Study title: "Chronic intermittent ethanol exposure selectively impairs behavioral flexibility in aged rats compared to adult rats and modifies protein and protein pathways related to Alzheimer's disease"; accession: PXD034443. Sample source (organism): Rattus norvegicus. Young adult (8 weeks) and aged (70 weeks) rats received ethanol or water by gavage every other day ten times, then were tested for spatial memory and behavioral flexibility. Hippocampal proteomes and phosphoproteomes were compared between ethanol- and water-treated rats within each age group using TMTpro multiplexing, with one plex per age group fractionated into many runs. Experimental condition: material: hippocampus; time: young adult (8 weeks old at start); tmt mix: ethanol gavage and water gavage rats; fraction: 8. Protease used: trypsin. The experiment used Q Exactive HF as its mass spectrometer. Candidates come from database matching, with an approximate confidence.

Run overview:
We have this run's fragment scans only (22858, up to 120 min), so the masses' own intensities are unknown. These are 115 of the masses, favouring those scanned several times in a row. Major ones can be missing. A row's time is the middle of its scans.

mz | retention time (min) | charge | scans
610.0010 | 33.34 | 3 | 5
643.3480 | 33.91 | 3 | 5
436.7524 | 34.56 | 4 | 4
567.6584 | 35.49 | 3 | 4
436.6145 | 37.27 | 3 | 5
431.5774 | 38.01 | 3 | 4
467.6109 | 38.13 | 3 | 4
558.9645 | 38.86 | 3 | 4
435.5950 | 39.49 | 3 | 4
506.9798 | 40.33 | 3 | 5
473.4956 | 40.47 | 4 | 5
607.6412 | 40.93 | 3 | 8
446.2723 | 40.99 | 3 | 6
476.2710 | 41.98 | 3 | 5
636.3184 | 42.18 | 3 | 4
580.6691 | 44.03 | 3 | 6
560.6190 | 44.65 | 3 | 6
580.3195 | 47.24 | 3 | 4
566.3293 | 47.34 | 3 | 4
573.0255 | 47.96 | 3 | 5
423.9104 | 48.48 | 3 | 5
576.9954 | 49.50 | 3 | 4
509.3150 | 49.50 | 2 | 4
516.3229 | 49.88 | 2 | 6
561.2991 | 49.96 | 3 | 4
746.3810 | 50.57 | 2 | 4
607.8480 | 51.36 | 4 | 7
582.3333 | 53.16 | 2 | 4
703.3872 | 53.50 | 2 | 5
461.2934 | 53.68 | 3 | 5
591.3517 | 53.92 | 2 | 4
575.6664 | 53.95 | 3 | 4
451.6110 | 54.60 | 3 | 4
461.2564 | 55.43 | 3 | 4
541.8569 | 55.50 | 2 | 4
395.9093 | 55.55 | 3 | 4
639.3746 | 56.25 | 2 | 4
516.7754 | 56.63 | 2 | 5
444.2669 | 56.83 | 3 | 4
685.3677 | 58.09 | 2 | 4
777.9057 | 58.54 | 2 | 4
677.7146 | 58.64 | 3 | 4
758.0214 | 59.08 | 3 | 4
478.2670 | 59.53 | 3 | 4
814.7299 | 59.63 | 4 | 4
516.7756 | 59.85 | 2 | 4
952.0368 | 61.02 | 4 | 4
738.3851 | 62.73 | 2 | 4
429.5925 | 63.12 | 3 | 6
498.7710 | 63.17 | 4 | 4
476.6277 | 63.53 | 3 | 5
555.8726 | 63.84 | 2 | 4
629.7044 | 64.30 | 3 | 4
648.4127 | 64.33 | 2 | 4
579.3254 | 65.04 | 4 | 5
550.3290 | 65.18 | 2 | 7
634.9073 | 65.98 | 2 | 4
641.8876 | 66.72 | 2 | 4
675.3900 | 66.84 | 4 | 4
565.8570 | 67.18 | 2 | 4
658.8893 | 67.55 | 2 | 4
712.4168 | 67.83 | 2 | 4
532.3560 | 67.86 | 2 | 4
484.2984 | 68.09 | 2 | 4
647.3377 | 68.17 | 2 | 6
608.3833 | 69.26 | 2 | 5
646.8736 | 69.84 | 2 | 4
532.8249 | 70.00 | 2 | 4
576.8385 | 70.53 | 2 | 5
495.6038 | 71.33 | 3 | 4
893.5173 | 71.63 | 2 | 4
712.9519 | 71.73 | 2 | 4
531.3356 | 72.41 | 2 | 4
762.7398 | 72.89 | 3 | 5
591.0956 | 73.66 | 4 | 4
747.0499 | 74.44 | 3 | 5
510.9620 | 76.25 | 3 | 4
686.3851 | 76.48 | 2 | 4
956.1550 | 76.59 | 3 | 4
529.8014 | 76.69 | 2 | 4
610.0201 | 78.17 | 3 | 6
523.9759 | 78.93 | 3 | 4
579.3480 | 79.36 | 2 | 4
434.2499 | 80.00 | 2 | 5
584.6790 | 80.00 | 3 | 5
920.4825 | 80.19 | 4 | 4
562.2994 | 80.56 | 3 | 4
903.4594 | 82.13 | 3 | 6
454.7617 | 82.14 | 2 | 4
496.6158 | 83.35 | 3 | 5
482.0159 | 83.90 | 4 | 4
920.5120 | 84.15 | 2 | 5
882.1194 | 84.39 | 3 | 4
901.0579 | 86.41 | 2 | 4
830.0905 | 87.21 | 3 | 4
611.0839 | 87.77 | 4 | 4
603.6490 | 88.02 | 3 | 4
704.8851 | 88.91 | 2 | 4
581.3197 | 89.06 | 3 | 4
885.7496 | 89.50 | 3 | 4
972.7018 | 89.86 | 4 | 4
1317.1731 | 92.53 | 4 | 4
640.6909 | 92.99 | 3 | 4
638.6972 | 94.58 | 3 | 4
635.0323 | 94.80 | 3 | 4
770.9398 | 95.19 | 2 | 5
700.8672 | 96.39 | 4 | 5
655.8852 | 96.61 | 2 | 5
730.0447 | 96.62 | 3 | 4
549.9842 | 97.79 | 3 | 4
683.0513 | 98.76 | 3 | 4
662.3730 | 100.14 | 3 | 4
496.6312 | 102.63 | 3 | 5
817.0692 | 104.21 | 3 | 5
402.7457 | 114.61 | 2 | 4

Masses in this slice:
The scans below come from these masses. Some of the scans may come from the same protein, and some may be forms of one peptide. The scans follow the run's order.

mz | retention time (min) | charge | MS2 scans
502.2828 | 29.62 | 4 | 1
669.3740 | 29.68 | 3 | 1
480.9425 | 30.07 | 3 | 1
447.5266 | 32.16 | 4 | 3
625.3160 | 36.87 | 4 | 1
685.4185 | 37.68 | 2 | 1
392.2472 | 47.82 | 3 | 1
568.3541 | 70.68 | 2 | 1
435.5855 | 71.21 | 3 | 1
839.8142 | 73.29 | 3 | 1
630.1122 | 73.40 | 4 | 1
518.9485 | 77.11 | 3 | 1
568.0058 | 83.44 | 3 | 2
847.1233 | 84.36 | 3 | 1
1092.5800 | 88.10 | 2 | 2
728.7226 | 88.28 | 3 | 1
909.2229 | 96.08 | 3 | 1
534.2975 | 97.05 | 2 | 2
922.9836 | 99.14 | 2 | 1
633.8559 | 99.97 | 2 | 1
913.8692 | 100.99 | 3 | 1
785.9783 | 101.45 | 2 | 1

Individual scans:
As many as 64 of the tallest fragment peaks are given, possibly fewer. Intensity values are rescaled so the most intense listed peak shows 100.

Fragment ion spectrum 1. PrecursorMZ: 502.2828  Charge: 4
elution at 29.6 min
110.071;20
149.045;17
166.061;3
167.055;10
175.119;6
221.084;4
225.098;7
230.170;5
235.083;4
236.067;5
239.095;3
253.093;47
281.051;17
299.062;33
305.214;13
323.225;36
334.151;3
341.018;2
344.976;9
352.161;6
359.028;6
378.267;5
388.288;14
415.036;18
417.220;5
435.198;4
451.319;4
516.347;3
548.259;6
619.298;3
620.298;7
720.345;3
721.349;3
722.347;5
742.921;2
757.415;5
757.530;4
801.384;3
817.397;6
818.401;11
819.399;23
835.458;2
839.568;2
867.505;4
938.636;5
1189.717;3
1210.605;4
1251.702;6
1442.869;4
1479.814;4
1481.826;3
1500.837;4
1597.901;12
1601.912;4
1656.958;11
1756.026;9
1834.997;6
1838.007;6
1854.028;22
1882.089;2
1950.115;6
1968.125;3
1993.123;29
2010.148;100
Plausible peptides:
1) (+304.21)-DHVTK(+304.21)PTAMGQGR (probable)
Source protein: Protein FAM131B (Fam131b, Q568Z1)
Marked peaks:
110.071 → immonium H
175.119 → y1
305.214 → cleaved tag
352.161 → y7-NH3++
417.220 → y4
548.259 → y5
619.298 → y6
720.345 → y7
757.415 → b4
817.397 → y8
1189.717 → b5

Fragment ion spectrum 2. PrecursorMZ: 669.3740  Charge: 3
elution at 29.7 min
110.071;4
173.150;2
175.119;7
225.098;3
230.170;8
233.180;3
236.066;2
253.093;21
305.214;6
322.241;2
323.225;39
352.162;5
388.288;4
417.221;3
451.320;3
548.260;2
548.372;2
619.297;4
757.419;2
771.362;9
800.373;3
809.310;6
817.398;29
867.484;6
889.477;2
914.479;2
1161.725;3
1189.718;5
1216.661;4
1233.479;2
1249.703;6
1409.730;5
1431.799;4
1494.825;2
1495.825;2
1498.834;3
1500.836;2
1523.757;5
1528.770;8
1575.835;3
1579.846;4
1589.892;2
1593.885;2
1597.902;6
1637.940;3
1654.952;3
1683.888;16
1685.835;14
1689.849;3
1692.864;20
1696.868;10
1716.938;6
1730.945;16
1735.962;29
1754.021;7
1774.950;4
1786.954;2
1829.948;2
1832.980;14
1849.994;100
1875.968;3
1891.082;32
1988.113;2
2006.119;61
Same neutral mass as scan 1, at another charge and at about the same time. Recurring here: that scan's b4, b5, y1, y4, y5, y6 and y8.
Plausible peptides:
1) (+304.21)-DHVTK(+304.21)PTAMGQGR (probable)
Source protein: Protein FAM131B (Fam131b, Q568Z1)
Marked peaks:
110.071 → immonium H
175.119 → y1
305.214 → cleaved tag
352.162 → y7-NH3++
417.221 → y4
548.260 → y5
619.297 → y6
757.419 → b4
800.373 → y8-NH3
817.398 → y8
1161.725 → a5
1189.718 → b5
1249.703 → y9
1431.799 → y11-H2O
1589.892 → b9
2006.119 → prec

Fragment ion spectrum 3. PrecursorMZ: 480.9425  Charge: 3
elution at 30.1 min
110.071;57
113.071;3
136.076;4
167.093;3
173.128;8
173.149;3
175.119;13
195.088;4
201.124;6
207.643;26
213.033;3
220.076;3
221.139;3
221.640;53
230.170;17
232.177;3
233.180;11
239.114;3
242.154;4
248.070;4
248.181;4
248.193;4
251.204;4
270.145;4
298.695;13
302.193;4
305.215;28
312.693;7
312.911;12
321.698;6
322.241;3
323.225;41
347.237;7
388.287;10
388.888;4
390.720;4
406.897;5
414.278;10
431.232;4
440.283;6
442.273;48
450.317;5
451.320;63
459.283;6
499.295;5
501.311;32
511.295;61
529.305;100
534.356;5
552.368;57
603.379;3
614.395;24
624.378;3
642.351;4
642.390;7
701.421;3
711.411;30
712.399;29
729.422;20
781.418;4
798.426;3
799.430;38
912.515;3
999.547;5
Plausible peptides:
1) (+304.21)-HSLSC(+57.02)TK(+304.21) (secure)
Source protein: Huntingtin (Htt, P51111)
Marked peaks:
110.071 → immonium H
173.128 → internal SL-CO
201.124 → internal SL
220.076 → internal SC(+57.02)-CO
221.640 → b1++
248.070 → internal SC(+57.02)
305.215 → cleaved tag
312.693 → b3-H2O++
321.698 → b3++
414.278 → a1
442.273 → b1
451.320 → y1
501.311 → a2
511.295 → b2-H2O
529.305 → b2
534.356 → y2-H2O
552.368 → y2
614.395 → a3
624.378 → b3-H2O
642.390 → b3
711.411 → b4-H2O
712.399 → y3
729.422 → b4
781.418 → y4-H2O
799.430 → y4
912.515 → y5
999.547 → y6

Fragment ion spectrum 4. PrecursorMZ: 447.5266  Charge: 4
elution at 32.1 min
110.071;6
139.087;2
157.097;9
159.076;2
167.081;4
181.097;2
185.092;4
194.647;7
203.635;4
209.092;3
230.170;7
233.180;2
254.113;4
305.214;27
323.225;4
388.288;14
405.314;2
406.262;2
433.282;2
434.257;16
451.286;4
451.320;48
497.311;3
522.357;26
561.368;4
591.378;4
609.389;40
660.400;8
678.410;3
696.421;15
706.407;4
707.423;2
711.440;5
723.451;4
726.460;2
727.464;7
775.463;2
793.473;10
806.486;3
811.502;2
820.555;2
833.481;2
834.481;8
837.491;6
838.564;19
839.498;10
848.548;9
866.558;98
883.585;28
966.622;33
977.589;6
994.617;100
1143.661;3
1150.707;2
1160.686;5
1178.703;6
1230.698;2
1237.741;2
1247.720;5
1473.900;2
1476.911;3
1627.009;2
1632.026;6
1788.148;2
Plausible peptides:
1) (+304.21)-EK(+304.21)QPSSAK(+304.21) (secure)
Source protein: Neurexin-1 (Nrxn1, Q63372)
Marked peaks:
157.097 → internal PS-CO
159.076 → internal SA
167.081 → internal PS-H2O
185.092 → internal PS
305.214 → cleaved tag
406.262 → a1
434.257 → b1
451.320 → y1
522.357 → y2
561.368 → internal K(+304.21)Q
591.378 → y3-H2O
609.389 → y3
678.410 → y4-H2O
696.421 → y4
775.463 → y5-H2O
793.473 → y5
838.564 → a2
848.548 → b2-H2O
866.558 → b2
966.622 → a3
977.589 → b3-NH3
994.617 → b3
1150.707 → a5
1160.686 → b5-H2O
1178.703 → b5
1247.720 → b6-H2O

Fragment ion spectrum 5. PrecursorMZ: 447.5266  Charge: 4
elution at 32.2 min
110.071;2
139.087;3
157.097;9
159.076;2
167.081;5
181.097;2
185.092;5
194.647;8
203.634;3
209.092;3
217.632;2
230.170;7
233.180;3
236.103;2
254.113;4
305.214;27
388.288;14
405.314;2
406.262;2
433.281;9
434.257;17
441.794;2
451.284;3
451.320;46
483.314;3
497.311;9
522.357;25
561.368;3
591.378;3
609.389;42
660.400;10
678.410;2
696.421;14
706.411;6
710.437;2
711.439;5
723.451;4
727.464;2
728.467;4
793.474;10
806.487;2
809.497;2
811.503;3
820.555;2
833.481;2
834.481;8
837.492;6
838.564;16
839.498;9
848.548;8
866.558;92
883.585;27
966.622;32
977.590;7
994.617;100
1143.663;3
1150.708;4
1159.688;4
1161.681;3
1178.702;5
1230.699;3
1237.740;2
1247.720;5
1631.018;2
The same precursor as scan 4 and at about the same time. Recurring here: scan 4's b2, b3, b5, y1, y2, y3, y4 and y5.
Plausible peptides:
1) (+304.21)-EK(+304.21)QPSSAK(+304.21) (secure)
Source protein: Neurexin-1 (Nrxn1, Q63372)
Marked peaks:
157.097 → internal PS-CO
159.076 → internal SA
167.081 → internal PS-H2O
185.092 → internal PS
305.214 → cleaved tag
406.262 → a1
434.257 → b1
451.320 → y1
522.357 → y2
561.368 → internal K(+304.21)Q
591.378 → y3-H2O
609.389 → y3
678.410 → y4-H2O
696.421 → y4
793.474 → y5
838.564 → a2
848.548 → b2-H2O
866.558 → b2
966.622 → a3
977.590 → b3-NH3
994.617 → b3
1150.708 → a5
1161.681 → b5-NH3
1178.702 → b5
1247.720 → b6-H2O

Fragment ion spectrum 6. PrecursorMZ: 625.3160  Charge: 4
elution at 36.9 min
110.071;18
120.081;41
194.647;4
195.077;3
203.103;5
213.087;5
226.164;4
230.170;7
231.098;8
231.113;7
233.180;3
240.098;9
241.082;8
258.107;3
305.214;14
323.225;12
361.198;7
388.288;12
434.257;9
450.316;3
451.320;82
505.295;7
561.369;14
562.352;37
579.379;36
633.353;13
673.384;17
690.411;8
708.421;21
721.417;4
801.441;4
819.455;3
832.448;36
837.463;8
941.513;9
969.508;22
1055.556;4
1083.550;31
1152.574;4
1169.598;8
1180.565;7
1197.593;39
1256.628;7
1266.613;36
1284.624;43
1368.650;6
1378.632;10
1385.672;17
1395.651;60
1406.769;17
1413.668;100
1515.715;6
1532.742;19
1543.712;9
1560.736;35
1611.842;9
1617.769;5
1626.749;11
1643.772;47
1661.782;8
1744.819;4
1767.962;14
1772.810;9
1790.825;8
Plausible peptides:
1) (+304.21)-EAQAQHNNSEFTEEQK(+304.21) (secure)
Source protein: Axin interactor, dorsalization-associated protein (Aida, B1WBV1)
Marked peaks:
110.071 → immonium H
120.081 → immonium F
203.103 → internal TE-CO
213.087 → internal TE-H2O
226.164 → y1++
231.098 → internal TE
240.098 → internal EQ-H2O
258.107 → internal EQ
305.214 → cleaved tag
434.257 → b1
451.320 → y1
505.295 → b2
561.369 → y2-H2O
562.352 → y2-NH3
579.379 → y2
633.353 → b3
690.411 → y3-H2O
708.421 → y3
819.455 → y4-H2O
832.448 → b5
837.463 → y4
941.513 → a6
969.508 → b6
1055.556 → a7
1083.550 → b7
1169.598 → a8
1180.565 → b8-NH3
1197.593 → b8
1256.628 → a9
1266.613 → b9-H2O
1284.624 → b9
1385.672 → a10
1395.651 → b10-H2O
1413.668 → b10
1532.742 → a11
1543.712 → b11-NH3
1560.736 → b11
1643.772 → b12-H2O
1661.782 → b12
1772.810 → b13-H2O
1790.825 → b13

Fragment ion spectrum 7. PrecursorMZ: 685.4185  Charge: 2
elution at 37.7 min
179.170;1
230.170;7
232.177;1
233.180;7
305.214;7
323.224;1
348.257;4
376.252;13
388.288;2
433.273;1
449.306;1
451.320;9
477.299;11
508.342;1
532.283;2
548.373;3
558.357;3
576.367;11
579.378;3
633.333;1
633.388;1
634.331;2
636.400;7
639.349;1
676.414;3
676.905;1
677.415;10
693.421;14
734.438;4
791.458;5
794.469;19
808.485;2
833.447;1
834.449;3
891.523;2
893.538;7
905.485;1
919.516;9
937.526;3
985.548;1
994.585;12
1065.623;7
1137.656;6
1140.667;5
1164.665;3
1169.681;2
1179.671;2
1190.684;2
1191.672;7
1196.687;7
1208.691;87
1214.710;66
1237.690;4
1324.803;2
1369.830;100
Plausible peptides:
1) (+304.21)-ATVTGGQK(+304.21) (secure)
Source protein: Myelin proteolipid protein (Plp1, P60203)
Marked peaks:
305.214 → cleaved tag
348.257 → a1
376.252 → b1
449.306 → a2
451.320 → y1
477.299 → b2
548.373 → a3
558.357 → b3-H2O
576.367 → b3
579.378 → y2
636.400 → y3
676.414 → prec-H2O++
676.905 → prec-NH3++
677.415 → b4
693.421 → y4
734.438 → b5
791.458 → b6
794.469 → y5
891.523 → a7
893.538 → y6
919.516 → b7
994.585 → y7
1369.830 → prec

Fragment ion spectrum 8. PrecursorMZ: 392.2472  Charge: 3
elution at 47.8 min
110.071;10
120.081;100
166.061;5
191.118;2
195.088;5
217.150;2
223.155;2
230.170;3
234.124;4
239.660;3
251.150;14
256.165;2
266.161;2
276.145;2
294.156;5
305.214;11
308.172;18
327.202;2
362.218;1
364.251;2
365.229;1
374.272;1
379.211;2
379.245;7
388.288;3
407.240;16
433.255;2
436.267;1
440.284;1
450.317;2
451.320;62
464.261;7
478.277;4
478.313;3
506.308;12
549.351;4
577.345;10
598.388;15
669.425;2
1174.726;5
Plausible peptides:
1) IHGVVAFK(+304.21) (secure)
Source protein: Neurexin-1 (Nrxn1, Q63372)
Marked peaks:
110.071 → immonium H
120.081 → immonium F
195.088 → internal HG
223.155 → a2
251.150 → b2
256.165 → internal GVV
294.156 → internal HGV
305.214 → cleaved tag
308.172 → b3
327.202 → internal GVVA
379.245 → a4
407.240 → b4
451.320 → y1
478.313 → a5
506.308 → b5
549.351 → a6
577.345 → b6
598.388 → y2
669.425 → y3
1174.726 → prec

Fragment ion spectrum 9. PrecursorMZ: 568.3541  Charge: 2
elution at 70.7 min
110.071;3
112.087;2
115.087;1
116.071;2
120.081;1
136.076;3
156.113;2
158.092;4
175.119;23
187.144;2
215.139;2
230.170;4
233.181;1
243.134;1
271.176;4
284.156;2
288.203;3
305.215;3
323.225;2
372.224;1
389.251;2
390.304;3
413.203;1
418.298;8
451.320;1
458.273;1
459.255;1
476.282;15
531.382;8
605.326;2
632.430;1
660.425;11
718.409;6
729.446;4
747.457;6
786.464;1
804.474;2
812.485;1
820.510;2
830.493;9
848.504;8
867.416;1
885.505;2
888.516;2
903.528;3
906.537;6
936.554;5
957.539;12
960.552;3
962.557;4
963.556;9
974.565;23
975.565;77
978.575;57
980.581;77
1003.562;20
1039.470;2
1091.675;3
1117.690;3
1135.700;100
Plausible peptides:
1) (+304.21)-LLESTLR (secure)
Source protein: Huntingtin (Htt, P51111)
Marked peaks:
112.087 → immonium R-NH3
158.092 → y1-NH3
175.119 → y1
271.176 → y2-NH3
288.203 → y2
305.215 → cleaved tag
372.224 → y3-NH3
389.251 → y3
390.304 → a1
418.298 → b1
458.273 → y4-H2O
459.255 → y4-NH3
476.282 → y4
531.382 → b2
605.326 → y5
632.430 → a3
660.425 → b3
718.409 → y6
729.446 → b4-H2O
747.457 → b4
820.510 → a5
830.493 → b5-H2O
848.504 → b5
1135.700 → prec

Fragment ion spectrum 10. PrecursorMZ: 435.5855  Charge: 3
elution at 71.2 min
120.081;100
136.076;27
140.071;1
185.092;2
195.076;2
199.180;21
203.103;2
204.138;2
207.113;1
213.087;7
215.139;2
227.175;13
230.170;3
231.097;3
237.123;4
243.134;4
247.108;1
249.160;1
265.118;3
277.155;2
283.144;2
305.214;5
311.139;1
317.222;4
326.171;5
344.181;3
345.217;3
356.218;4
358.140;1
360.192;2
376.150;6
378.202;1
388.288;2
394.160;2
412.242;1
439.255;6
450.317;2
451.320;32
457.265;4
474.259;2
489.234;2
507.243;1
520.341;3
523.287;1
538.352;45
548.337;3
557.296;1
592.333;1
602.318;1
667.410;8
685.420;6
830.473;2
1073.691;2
Plausible peptides:
1) LIETYFSK(+304.21) (secure)
Source protein: Myelin proteolipid protein (Plp1, P60203)
Marked peaks:
120.081 → immonium F
136.076 → immonium Y
199.180 → a2
203.103 → internal ET-CO
213.087 → internal ET-H2O
215.139 → internal IE-CO
227.175 → b2
231.097 → internal ET
237.123 → internal TY-CO
243.134 → internal IE
247.108 → internal TY-H2O
265.118 → internal TY
283.144 → internal YF-CO
305.214 → cleaved tag
311.139 → internal YF
326.171 → internal IET-H2O
344.181 → internal IET
356.218 → b3
376.150 → internal ETY-H2O
394.160 → internal ETY
439.255 → b4-H2O
451.320 → y1
457.265 → b4
507.243 → internal IETY
520.341 → y2-H2O
538.352 → y2
602.318 → b5-H2O
667.410 → y3-H2O
685.420 → y3
830.473 → y4-H2O

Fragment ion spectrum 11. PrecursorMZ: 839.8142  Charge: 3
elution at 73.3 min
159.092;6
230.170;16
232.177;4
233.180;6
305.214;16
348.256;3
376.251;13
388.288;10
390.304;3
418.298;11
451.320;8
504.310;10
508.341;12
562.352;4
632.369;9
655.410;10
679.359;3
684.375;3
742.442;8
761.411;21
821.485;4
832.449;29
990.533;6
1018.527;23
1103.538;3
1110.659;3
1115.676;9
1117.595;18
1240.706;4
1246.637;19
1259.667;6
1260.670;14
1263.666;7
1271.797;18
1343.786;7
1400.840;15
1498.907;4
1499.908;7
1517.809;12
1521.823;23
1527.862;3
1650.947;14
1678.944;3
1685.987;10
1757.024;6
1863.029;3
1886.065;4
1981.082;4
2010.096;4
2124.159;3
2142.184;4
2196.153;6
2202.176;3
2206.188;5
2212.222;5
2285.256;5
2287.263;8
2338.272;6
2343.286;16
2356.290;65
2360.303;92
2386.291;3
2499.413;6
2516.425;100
Plausible peptides:
1) (+304.21)-AQQEAWVEK(+304.21)PSFGK(+304.21) (secure)
Source protein: Rho GTPase-activating protein 44 (Arhgap44, F1LQX4)
Marked peaks:
159.092 → immonium W
305.214 → cleaved tag
348.256 → a1
376.251 → b1
451.320 → y1
504.310 → b2
508.341 → y2
632.369 → b3
655.410 → y3
742.442 → y4
761.411 → b4
821.485 → y5-H2O
832.449 → b5
990.533 → a6
1018.527 → b6
1117.595 → b7
1246.637 → b8
1271.797 → y6
1400.840 → y7
1499.908 → y8
1650.947 → a9
1678.944 → b9
1685.987 → y9
1757.024 → y10
1863.029 → b11
1886.065 → y11
2010.096 → b12
2124.159 → y13-H2O
2142.184 → y13

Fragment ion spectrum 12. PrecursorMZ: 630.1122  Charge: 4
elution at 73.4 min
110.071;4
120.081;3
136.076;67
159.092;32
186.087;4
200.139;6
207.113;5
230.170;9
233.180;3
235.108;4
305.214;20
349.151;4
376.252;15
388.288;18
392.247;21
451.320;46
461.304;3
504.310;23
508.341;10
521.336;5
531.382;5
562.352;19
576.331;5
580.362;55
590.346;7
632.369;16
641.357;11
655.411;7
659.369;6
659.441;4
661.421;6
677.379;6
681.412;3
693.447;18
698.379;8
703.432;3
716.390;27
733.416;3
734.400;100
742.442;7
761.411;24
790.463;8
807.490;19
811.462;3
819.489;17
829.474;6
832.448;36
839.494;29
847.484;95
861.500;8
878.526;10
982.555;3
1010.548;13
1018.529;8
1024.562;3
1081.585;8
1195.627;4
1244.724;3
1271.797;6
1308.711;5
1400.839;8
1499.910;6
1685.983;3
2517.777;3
Same neutral mass as scan 11, in a different charge state and at about the same time. Shared peaks include that scan's y1, y2, y3, y4, y6, y7, y8 and y9.
Plausible peptides:
1) (+304.21)-AQQEAWVEK(+304.21)PSFGK(+304.21) (secure)
Source protein: Rho GTPase-activating protein 44 (Arhgap44, F1LQX4)
Marked peaks:
120.081 → immonium F
159.092 → immonium W
305.214 → cleaved tag
376.252 → b1
451.320 → y1
504.310 → b2
508.341 → y2
632.369 → b3
655.411 → y3
661.421 → internal VEK(+304.21)
733.416 → a4
742.442 → y4
761.411 → b4
832.448 → b5
839.494 → y5
1018.529 → b6
1271.797 → y6
1400.839 → y7
1499.910 → y8
1685.983 → y9

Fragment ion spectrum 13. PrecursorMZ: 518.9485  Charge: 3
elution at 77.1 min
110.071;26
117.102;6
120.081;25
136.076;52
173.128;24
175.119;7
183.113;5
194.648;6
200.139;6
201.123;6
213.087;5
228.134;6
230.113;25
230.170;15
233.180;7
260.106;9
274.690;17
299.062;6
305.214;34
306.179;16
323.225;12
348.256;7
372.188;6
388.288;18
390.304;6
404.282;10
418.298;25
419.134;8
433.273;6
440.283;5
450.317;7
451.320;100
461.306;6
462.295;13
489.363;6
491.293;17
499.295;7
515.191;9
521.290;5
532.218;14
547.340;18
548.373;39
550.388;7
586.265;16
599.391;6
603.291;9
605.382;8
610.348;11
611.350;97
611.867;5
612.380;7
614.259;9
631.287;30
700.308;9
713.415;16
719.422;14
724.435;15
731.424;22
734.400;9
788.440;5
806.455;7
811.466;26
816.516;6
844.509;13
Plausible peptides:
1) VC(+57.02)GSNLLSIC(+57.02)K(+304.21) (secure)
Source protein: Myelin proteolipid protein (Plp1, P60203)
Marked peaks:
260.106 → b2
305.214 → cleaved tag
306.179 → y2++
372.188 → internal GSNL
419.134 → internal C(+57.02)GSN
451.320 → y1
603.291 → a6
611.350 → y2
614.259 → b6-NH3
631.287 → b6
724.435 → y3
811.466 → y4

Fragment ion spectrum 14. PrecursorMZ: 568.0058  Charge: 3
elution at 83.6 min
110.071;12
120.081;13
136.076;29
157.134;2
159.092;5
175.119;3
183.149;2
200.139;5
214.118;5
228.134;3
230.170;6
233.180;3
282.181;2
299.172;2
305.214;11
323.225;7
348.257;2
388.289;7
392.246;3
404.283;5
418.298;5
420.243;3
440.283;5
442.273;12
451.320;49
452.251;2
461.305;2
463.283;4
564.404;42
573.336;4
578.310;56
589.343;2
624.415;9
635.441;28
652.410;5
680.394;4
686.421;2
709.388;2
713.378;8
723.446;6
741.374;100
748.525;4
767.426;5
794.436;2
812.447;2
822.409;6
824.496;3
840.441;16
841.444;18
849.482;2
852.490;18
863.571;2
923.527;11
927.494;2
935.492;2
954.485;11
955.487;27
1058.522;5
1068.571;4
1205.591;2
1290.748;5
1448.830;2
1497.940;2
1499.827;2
Plausible peptides:
1) (+304.21)-SADYVNLALK(+304.21) (secure)
Source protein: Neurexin-1 (Nrxn1, Q63372) (or a close relative)
Marked peaks:
136.076 → immonium Y
200.139 → internal NL-CO
214.118 → internal VN
228.134 → internal NL
299.172 → internal NLA
305.214 → cleaved tag
392.246 → b1
451.320 → y1
463.283 → b2
564.404 → y2
578.310 → b3
635.441 → y3
713.378 → a4
741.374 → b4
748.525 → y4
812.447 → a5
840.441 → b5
841.444 → b5 M+1
954.485 → b6

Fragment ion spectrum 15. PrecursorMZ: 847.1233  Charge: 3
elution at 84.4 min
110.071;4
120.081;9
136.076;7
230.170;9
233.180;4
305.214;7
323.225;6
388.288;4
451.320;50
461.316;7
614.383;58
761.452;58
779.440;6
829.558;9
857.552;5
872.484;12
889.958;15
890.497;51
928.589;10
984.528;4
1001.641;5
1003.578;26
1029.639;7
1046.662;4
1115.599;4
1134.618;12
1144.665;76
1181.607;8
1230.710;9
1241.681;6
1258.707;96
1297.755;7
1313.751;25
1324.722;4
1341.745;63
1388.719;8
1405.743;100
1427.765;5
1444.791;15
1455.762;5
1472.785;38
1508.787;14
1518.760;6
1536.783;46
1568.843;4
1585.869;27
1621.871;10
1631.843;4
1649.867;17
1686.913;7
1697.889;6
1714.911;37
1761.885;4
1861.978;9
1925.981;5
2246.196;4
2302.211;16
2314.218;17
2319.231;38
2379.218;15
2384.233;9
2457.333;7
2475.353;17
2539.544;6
Plausible peptides:
1) (+304.21)-RPLSVATDNM(+15.99)MLEFYK(+304.21) (secure)
Source protein: Rho GTPase-activating protein 44 (Arhgap44, F1LQX4)
Marked peaks:
120.081 → immonium F
136.076 → immonium Y
305.214 → cleaved tag
451.320 → y1
461.316 → b1
614.383 → y2
761.452 → y3
829.558 → a5
857.552 → b5
872.484 → y4-H2O
889.958 → b13++
890.497 → y4
928.589 → b6
1001.641 → a7
1003.578 → y5
1029.639 → b7
1134.618 → y6
1144.665 → b8
1230.710 → a9
1241.681 → b9-NH3
1258.707 → b9
1341.745 → b10-CH4SO
1388.719 → b10-NH3
1405.743 → b10
1472.785 → b11-CH4SO
1508.787 → a11
1518.760 → b11-H2O
1536.783 → b11
1585.869 → b12-CH4SO
1621.871 → a12
1631.843 → b12-H2O
1649.867 → b12
1714.911 → b13-CH4SO
1761.885 → b13-NH3
1861.978 → b14-CH4SO
1925.981 → b14

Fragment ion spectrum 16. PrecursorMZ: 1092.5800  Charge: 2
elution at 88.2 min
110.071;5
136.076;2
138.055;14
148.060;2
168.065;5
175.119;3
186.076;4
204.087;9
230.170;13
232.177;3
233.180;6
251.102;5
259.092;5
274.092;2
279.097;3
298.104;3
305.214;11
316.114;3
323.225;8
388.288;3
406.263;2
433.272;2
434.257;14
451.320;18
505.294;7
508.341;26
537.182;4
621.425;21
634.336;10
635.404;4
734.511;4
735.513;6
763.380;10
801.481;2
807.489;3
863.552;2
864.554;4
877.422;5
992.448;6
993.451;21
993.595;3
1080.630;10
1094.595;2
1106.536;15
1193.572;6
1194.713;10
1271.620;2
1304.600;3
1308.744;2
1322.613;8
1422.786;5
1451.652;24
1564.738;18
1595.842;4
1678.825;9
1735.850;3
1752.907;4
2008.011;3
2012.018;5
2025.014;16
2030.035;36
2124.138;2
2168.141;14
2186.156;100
Plausible peptides:
1) (+304.21)-EAEENDLSEEILGK(+304.21) (secure)
Source protein: Disks large-associated protein 2 (Dlgap2, P97837)
Marked peaks:
305.214 → cleaved tag
406.263 → a1
434.257 → b1
451.320 → y1
505.294 → b2
508.341 → y2
621.425 → y3
634.336 → b3
734.511 → y4
763.380 → b4
863.552 → y5
877.422 → b5
992.448 → b6

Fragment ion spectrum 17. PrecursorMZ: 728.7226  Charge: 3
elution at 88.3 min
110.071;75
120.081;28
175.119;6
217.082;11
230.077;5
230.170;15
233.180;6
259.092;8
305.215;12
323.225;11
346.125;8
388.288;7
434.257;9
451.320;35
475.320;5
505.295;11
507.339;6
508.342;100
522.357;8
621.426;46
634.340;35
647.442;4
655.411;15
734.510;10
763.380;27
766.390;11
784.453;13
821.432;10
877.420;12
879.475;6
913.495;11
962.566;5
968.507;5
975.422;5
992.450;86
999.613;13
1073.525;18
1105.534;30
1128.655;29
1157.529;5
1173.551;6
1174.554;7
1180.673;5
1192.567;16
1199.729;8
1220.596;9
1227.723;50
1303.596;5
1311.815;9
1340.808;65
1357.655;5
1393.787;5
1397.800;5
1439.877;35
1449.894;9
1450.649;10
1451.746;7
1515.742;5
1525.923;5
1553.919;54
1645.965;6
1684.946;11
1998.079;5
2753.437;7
Same neutral mass as scan 16, at another charge and at about the same time. The peaks in common include scan 16's b3, b4, b5, b6, y1, y2, y3 and y4.
Plausible peptides:
1) (+304.21)-EAEENDLSEEILGK(+304.21) (secure)
Source protein: Disks large-associated protein 2 (Dlgap2, P97837)
Marked peaks:
305.215 → cleaved tag
346.125 → internal SEE
434.257 → b1
451.320 → y1
505.295 → b2
508.342 → y2
621.426 → y3
634.340 → b3
734.510 → y4
763.380 → b4
877.420 → b5
975.422 → b6-NH3
992.450 → b6
1105.534 → b7
1174.554 → b8-H2O
1192.567 → b8
1303.596 → b9-H2O
1450.649 → b10

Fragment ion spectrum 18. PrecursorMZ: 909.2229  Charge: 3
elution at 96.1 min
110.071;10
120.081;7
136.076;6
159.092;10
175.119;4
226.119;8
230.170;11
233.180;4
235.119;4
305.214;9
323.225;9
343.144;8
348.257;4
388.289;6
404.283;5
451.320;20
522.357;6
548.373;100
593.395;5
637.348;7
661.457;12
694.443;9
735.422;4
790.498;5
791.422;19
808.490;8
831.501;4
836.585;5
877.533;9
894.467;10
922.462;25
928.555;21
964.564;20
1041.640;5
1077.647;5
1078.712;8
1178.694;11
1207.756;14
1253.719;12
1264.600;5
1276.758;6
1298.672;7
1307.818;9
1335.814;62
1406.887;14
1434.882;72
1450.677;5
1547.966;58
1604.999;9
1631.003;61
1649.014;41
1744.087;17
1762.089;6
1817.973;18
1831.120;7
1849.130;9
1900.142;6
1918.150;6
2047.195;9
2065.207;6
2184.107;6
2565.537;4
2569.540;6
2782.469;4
Plausible peptides:
1) (+304.21)-VK(+304.21)LEEQVLTISSEIPK(+304.21) (secure)
Source protein: RAD50-interacting protein 1 (Rint1, A0A8I5ZVY6)
Marked peaks:
305.214 → cleaved tag
404.283 → b1
451.320 → y1
548.373 → y2
661.457 → y3
790.498 → y4
836.585 → b2
877.533 → y5
964.564 → y6
1077.647 → y7
1078.712 → b4
1178.694 → y8
1207.756 → b5
1307.818 → a6
1335.814 → b6
1406.887 → a7
1434.882 → b7
1547.966 → b8
1631.003 → b9-H2O
1649.014 → b9
1744.087 → b10-H2O
1762.089 → b10
1831.120 → b11-H2O
1849.130 → b11
1918.150 → b12-H2O
2047.195 → b13-H2O
2065.207 → b13

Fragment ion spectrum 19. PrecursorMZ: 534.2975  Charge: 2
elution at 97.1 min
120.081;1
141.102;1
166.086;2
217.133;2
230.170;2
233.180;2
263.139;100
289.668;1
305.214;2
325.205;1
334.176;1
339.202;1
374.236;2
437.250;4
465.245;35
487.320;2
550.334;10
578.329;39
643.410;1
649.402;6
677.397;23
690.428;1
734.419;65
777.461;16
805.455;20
Plausible peptides:
1) (+304.21)-C(+57.02)LVGAPF (secure)
Source protein: Myelin proteolipid protein (Plp1, P60203)
Marked peaks:
120.081 → immonium F
166.086 → y1
263.139 → y2
305.214 → cleaved tag
334.176 → y3
437.250 → a1
465.245 → b1
550.334 → a2
578.329 → b2
649.402 → a3
677.397 → b3
734.419 → b4
777.461 → a5
805.455 → b5

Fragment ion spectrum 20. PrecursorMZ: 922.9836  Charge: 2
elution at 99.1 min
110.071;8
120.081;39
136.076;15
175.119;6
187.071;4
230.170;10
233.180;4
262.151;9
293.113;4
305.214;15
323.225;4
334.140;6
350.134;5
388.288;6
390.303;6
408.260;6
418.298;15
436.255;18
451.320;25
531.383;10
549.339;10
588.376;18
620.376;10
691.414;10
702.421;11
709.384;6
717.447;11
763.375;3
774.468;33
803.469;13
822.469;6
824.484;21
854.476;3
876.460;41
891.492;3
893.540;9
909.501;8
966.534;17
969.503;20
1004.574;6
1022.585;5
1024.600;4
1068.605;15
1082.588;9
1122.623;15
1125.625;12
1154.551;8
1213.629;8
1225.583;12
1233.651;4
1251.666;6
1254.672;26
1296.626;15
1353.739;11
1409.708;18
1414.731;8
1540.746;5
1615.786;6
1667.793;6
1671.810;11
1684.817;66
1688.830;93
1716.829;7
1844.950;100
Plausible peptides:
1) (+304.21)-MLAAYDLMIQESR (secure)
Source protein: Inactive phospholipase C-like protein 1 (Plcl1, Q62688)
Marked peaks:
136.076 → immonium Y
175.119 → y1
262.151 → y2
305.214 → cleaved tag
350.134 → internal AYD
408.260 → a1
436.255 → b1
549.339 → b2
620.376 → b3
691.414 → b4
763.375 → y6
854.476 → b5
876.460 → y7
969.503 → b6
1082.588 → b7
1154.551 → y9
1213.629 → b8
1225.583 → y10
1296.626 → y11
1409.708 → y12
1844.950 → prec

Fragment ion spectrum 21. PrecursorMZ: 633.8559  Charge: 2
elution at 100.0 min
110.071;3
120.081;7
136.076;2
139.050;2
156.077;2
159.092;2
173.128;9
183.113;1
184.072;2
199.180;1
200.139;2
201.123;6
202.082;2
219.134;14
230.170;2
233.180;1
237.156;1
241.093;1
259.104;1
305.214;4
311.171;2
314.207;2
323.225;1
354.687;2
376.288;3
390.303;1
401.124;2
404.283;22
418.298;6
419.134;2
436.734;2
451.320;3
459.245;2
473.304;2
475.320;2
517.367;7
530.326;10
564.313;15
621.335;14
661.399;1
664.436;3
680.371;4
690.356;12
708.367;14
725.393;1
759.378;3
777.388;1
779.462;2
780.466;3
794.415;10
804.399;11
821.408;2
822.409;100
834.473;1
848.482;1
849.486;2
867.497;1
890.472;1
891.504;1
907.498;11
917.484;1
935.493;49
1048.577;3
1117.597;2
Plausible peptides:
1) (+304.21)-VC(+57.02)GSNLLSI (secure)
Source protein: Myelin proteolipid protein (Plp1, P60203)
Marked peaks:
184.072 → internal SN-H2O
201.123 → y2-H2O
202.082 → internal SN
219.134 → y2
241.093 → internal GSN-H2O
259.104 → internal GSN
305.214 → cleaved tag
314.207 → y3-H2O
376.288 → a1
404.283 → b1
419.134 → internal C(+57.02)GSN
564.313 → b2
621.335 → b3
680.371 → a4
690.356 → b4-H2O
708.367 → b4
794.415 → a5
804.399 → b5-H2O
822.409 → b5
907.498 → a6
917.484 → b6-H2O
935.493 → b6
1048.577 → b7
1117.597 → b8-H2O

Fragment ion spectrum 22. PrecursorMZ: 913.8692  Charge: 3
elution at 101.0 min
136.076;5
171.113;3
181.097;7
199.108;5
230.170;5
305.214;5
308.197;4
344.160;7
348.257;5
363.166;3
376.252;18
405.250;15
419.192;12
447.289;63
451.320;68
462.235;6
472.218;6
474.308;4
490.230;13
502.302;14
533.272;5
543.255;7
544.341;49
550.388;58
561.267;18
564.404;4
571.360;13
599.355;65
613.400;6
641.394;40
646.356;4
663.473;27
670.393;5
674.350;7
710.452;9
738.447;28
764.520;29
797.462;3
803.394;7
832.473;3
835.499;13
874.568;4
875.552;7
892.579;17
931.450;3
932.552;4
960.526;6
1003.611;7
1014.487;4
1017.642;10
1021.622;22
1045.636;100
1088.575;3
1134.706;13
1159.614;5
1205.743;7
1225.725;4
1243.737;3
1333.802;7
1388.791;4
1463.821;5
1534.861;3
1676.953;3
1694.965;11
Plausible peptides:
1) (+304.21)-AAPPPPPIPTYGAALEQTLVK(+304.21) (secure)
Source protein: RNA binding protein fox-1 homolog (Rbfox3, A6HL63)
Marked peaks:
136.076 → immonium Y
171.113 → internal PT-CO
181.097 → internal PT-H2O
199.108 → internal PT
305.214 → cleaved tag
308.197 → internal PPI
348.257 → a1
363.166 → internal YGAA
376.252 → b1
405.250 → internal PPPI
419.192 → internal PTYG
447.289 → b2
451.320 → y1
490.230 → internal PTYGA
502.302 → internal PPPPI
544.341 → b3
550.388 → y2
561.267 → internal PTYGAA
599.355 → internal PPPPPI
613.400 → a4
641.394 → b4
663.473 → y3
710.452 → a5
738.447 → b5
764.520 → y4
835.499 → b6
874.568 → y5-H2O
875.552 → y5-NH3
892.579 → y5
932.552 → b7
1003.611 → y6-H2O
1017.642 → a8
1021.622 → y6
1045.636 → b8
1134.706 → y7
1205.743 → y8
1225.725 → b10-H2O
1243.737 → b10
1333.802 → y10
1388.791 → b11-H2O
1463.821 → b12
1534.861 → b13
1676.953 → y13-H2O
1694.965 → y13

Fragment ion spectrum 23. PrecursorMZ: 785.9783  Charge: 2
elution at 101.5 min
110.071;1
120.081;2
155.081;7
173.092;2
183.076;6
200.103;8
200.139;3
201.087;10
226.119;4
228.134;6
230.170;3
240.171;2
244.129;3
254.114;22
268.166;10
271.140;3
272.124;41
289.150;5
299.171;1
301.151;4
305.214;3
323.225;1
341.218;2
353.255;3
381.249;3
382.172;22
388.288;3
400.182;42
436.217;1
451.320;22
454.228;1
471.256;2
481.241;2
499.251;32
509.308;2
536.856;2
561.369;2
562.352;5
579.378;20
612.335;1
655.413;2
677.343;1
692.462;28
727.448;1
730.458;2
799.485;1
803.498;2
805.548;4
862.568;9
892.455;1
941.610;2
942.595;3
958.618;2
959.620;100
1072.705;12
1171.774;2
Plausible peptides:
1) (+42.01)-GTAQVLPGILQK(+304.21) (secure)
Source protein: Disks large-associated protein 2 (Dlgap2, P97837)
Marked peaks:
155.081 → internal PG
173.092 → a2
183.076 → b2-H2O
200.103 → internal AQ
200.139 → internal QV-CO
201.087 → b2
228.134 → internal QV
244.129 → a3
254.114 → b3-H2O
268.166 → internal LPG
272.124 → b3
299.171 → internal AQV
301.151 → internal TAQ
305.214 → cleaved tag
341.218 → internal QVL
381.249 → internal LPGI
382.172 → b4-H2O
400.182 → b4
451.320 → y1
471.256 → a5
481.241 → b5-H2O
499.251 → b5
509.308 → internal PGILQ
536.856 → y7++
561.369 → y2-H2O
562.352 → y2-NH3
579.378 → y2
612.335 → b6
692.462 → y3
805.548 → y4
862.568 → y5
942.595 → y6-NH3
959.620 → y6
1072.705 → y7
1171.774 → y8

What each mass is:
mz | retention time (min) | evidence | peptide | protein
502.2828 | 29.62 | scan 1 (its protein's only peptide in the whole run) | (+304.21)-DHVTK(+304.21)PTAMGQGR | Fam131b (rests on one peptide)
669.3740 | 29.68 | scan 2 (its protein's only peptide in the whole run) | (+304.21)-DHVTK(+304.21)PTAMGQGR | Fam131b (rests on one peptide)
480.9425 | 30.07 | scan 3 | (+304.21)-HSLSC(+57.02)TK(+304.21) | Htt
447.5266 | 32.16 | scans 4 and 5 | (+304.21)-EK(+304.21)QPSSAK(+304.21) | Nrxn1
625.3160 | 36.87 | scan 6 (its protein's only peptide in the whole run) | (+304.21)-EAQAQHNNSEFTEEQK(+304.21) | Aida (rests on one peptide)
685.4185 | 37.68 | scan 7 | (+304.21)-ATVTGGQK(+304.21) | Plp1
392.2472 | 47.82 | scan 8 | IHGVVAFK(+304.21) | Nrxn1
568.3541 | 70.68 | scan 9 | (+304.21)-LLESTLR | Htt
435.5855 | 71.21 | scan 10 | LIETYFSK(+304.21) | Plp1
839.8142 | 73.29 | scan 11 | (+304.21)-AQQEAWVEK(+304.21)PSFGK(+304.21) | Arhgap44
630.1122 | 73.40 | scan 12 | (+304.21)-AQQEAWVEK(+304.21)PSFGK(+304.21) | Arhgap44
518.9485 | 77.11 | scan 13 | VC(+57.02)GSNLLSIC(+57.02)K(+304.21) | Plp1
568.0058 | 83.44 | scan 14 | (+304.21)-SADYVNLALK(+304.21) | Nrxn1 (or a close relative)
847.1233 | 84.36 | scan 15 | (+304.21)-RPLSVATDNM(+15.99)MLEFYK(+304.21) | Arhgap44
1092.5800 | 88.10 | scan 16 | (+304.21)-EAEENDLSEEILGK(+304.21) | Dlgap2
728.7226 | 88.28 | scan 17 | (+304.21)-EAEENDLSEEILGK(+304.21) | Dlgap2
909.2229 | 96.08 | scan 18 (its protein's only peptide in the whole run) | (+304.21)-VK(+304.21)LEEQVLTISSEIPK(+304.21) | Rint1 (rests on one peptide)
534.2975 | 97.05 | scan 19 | (+304.21)-C(+57.02)LVGAPF | Plp1
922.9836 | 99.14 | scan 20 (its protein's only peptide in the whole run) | (+304.21)-MLAAYDLMIQESR | Plcl1 (rests on one peptide)
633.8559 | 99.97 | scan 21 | (+304.21)-VC(+57.02)GSNLLSI | Plp1
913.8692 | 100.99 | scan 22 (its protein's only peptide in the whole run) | (+304.21)-AAPPPPPIPTYGAALEQTLVK(+304.21) | Rbfox3 (rests on one peptide)
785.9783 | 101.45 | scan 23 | (+42.01)-GTAQVLPGILQK(+304.21) | Dlgap2

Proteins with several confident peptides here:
- Scans 3 and 9: 2 peptides of Huntingtin (Htt, P51111). These scans cover residues 1832-1838 and 2734-2740 of its 3110 residues.
- Scans 4, 5, 8 and 14: 3 peptides of Neurexin-1 (Nrxn1, Q63372). These scans cover residues 343-352, 488-495 and 1508-1515 of its 1530 residues. 1 of the peptides could also come from a close relative.
- Scans 7, 10, 13, 19 and 21: 5 peptides of Myelin proteolipid protein (Plp1, P60203). These scans cover residues 10-16, 46-53, 115-122 and 219-229 of its 277 residues.
- Scans 11, 12 and 15: 2 peptides of Rho GTPase-activating protein 44 (Arhgap44, F1LQX4). These scans cover residues 242-255 and 490-505 of its 814 residues.
- Scans 16, 17 and 23: 2 peptides of Disks large-associated protein 2 (Dlgap2, P97837). These scans cover residues 2-13 and 896-909 of its 1059 residues.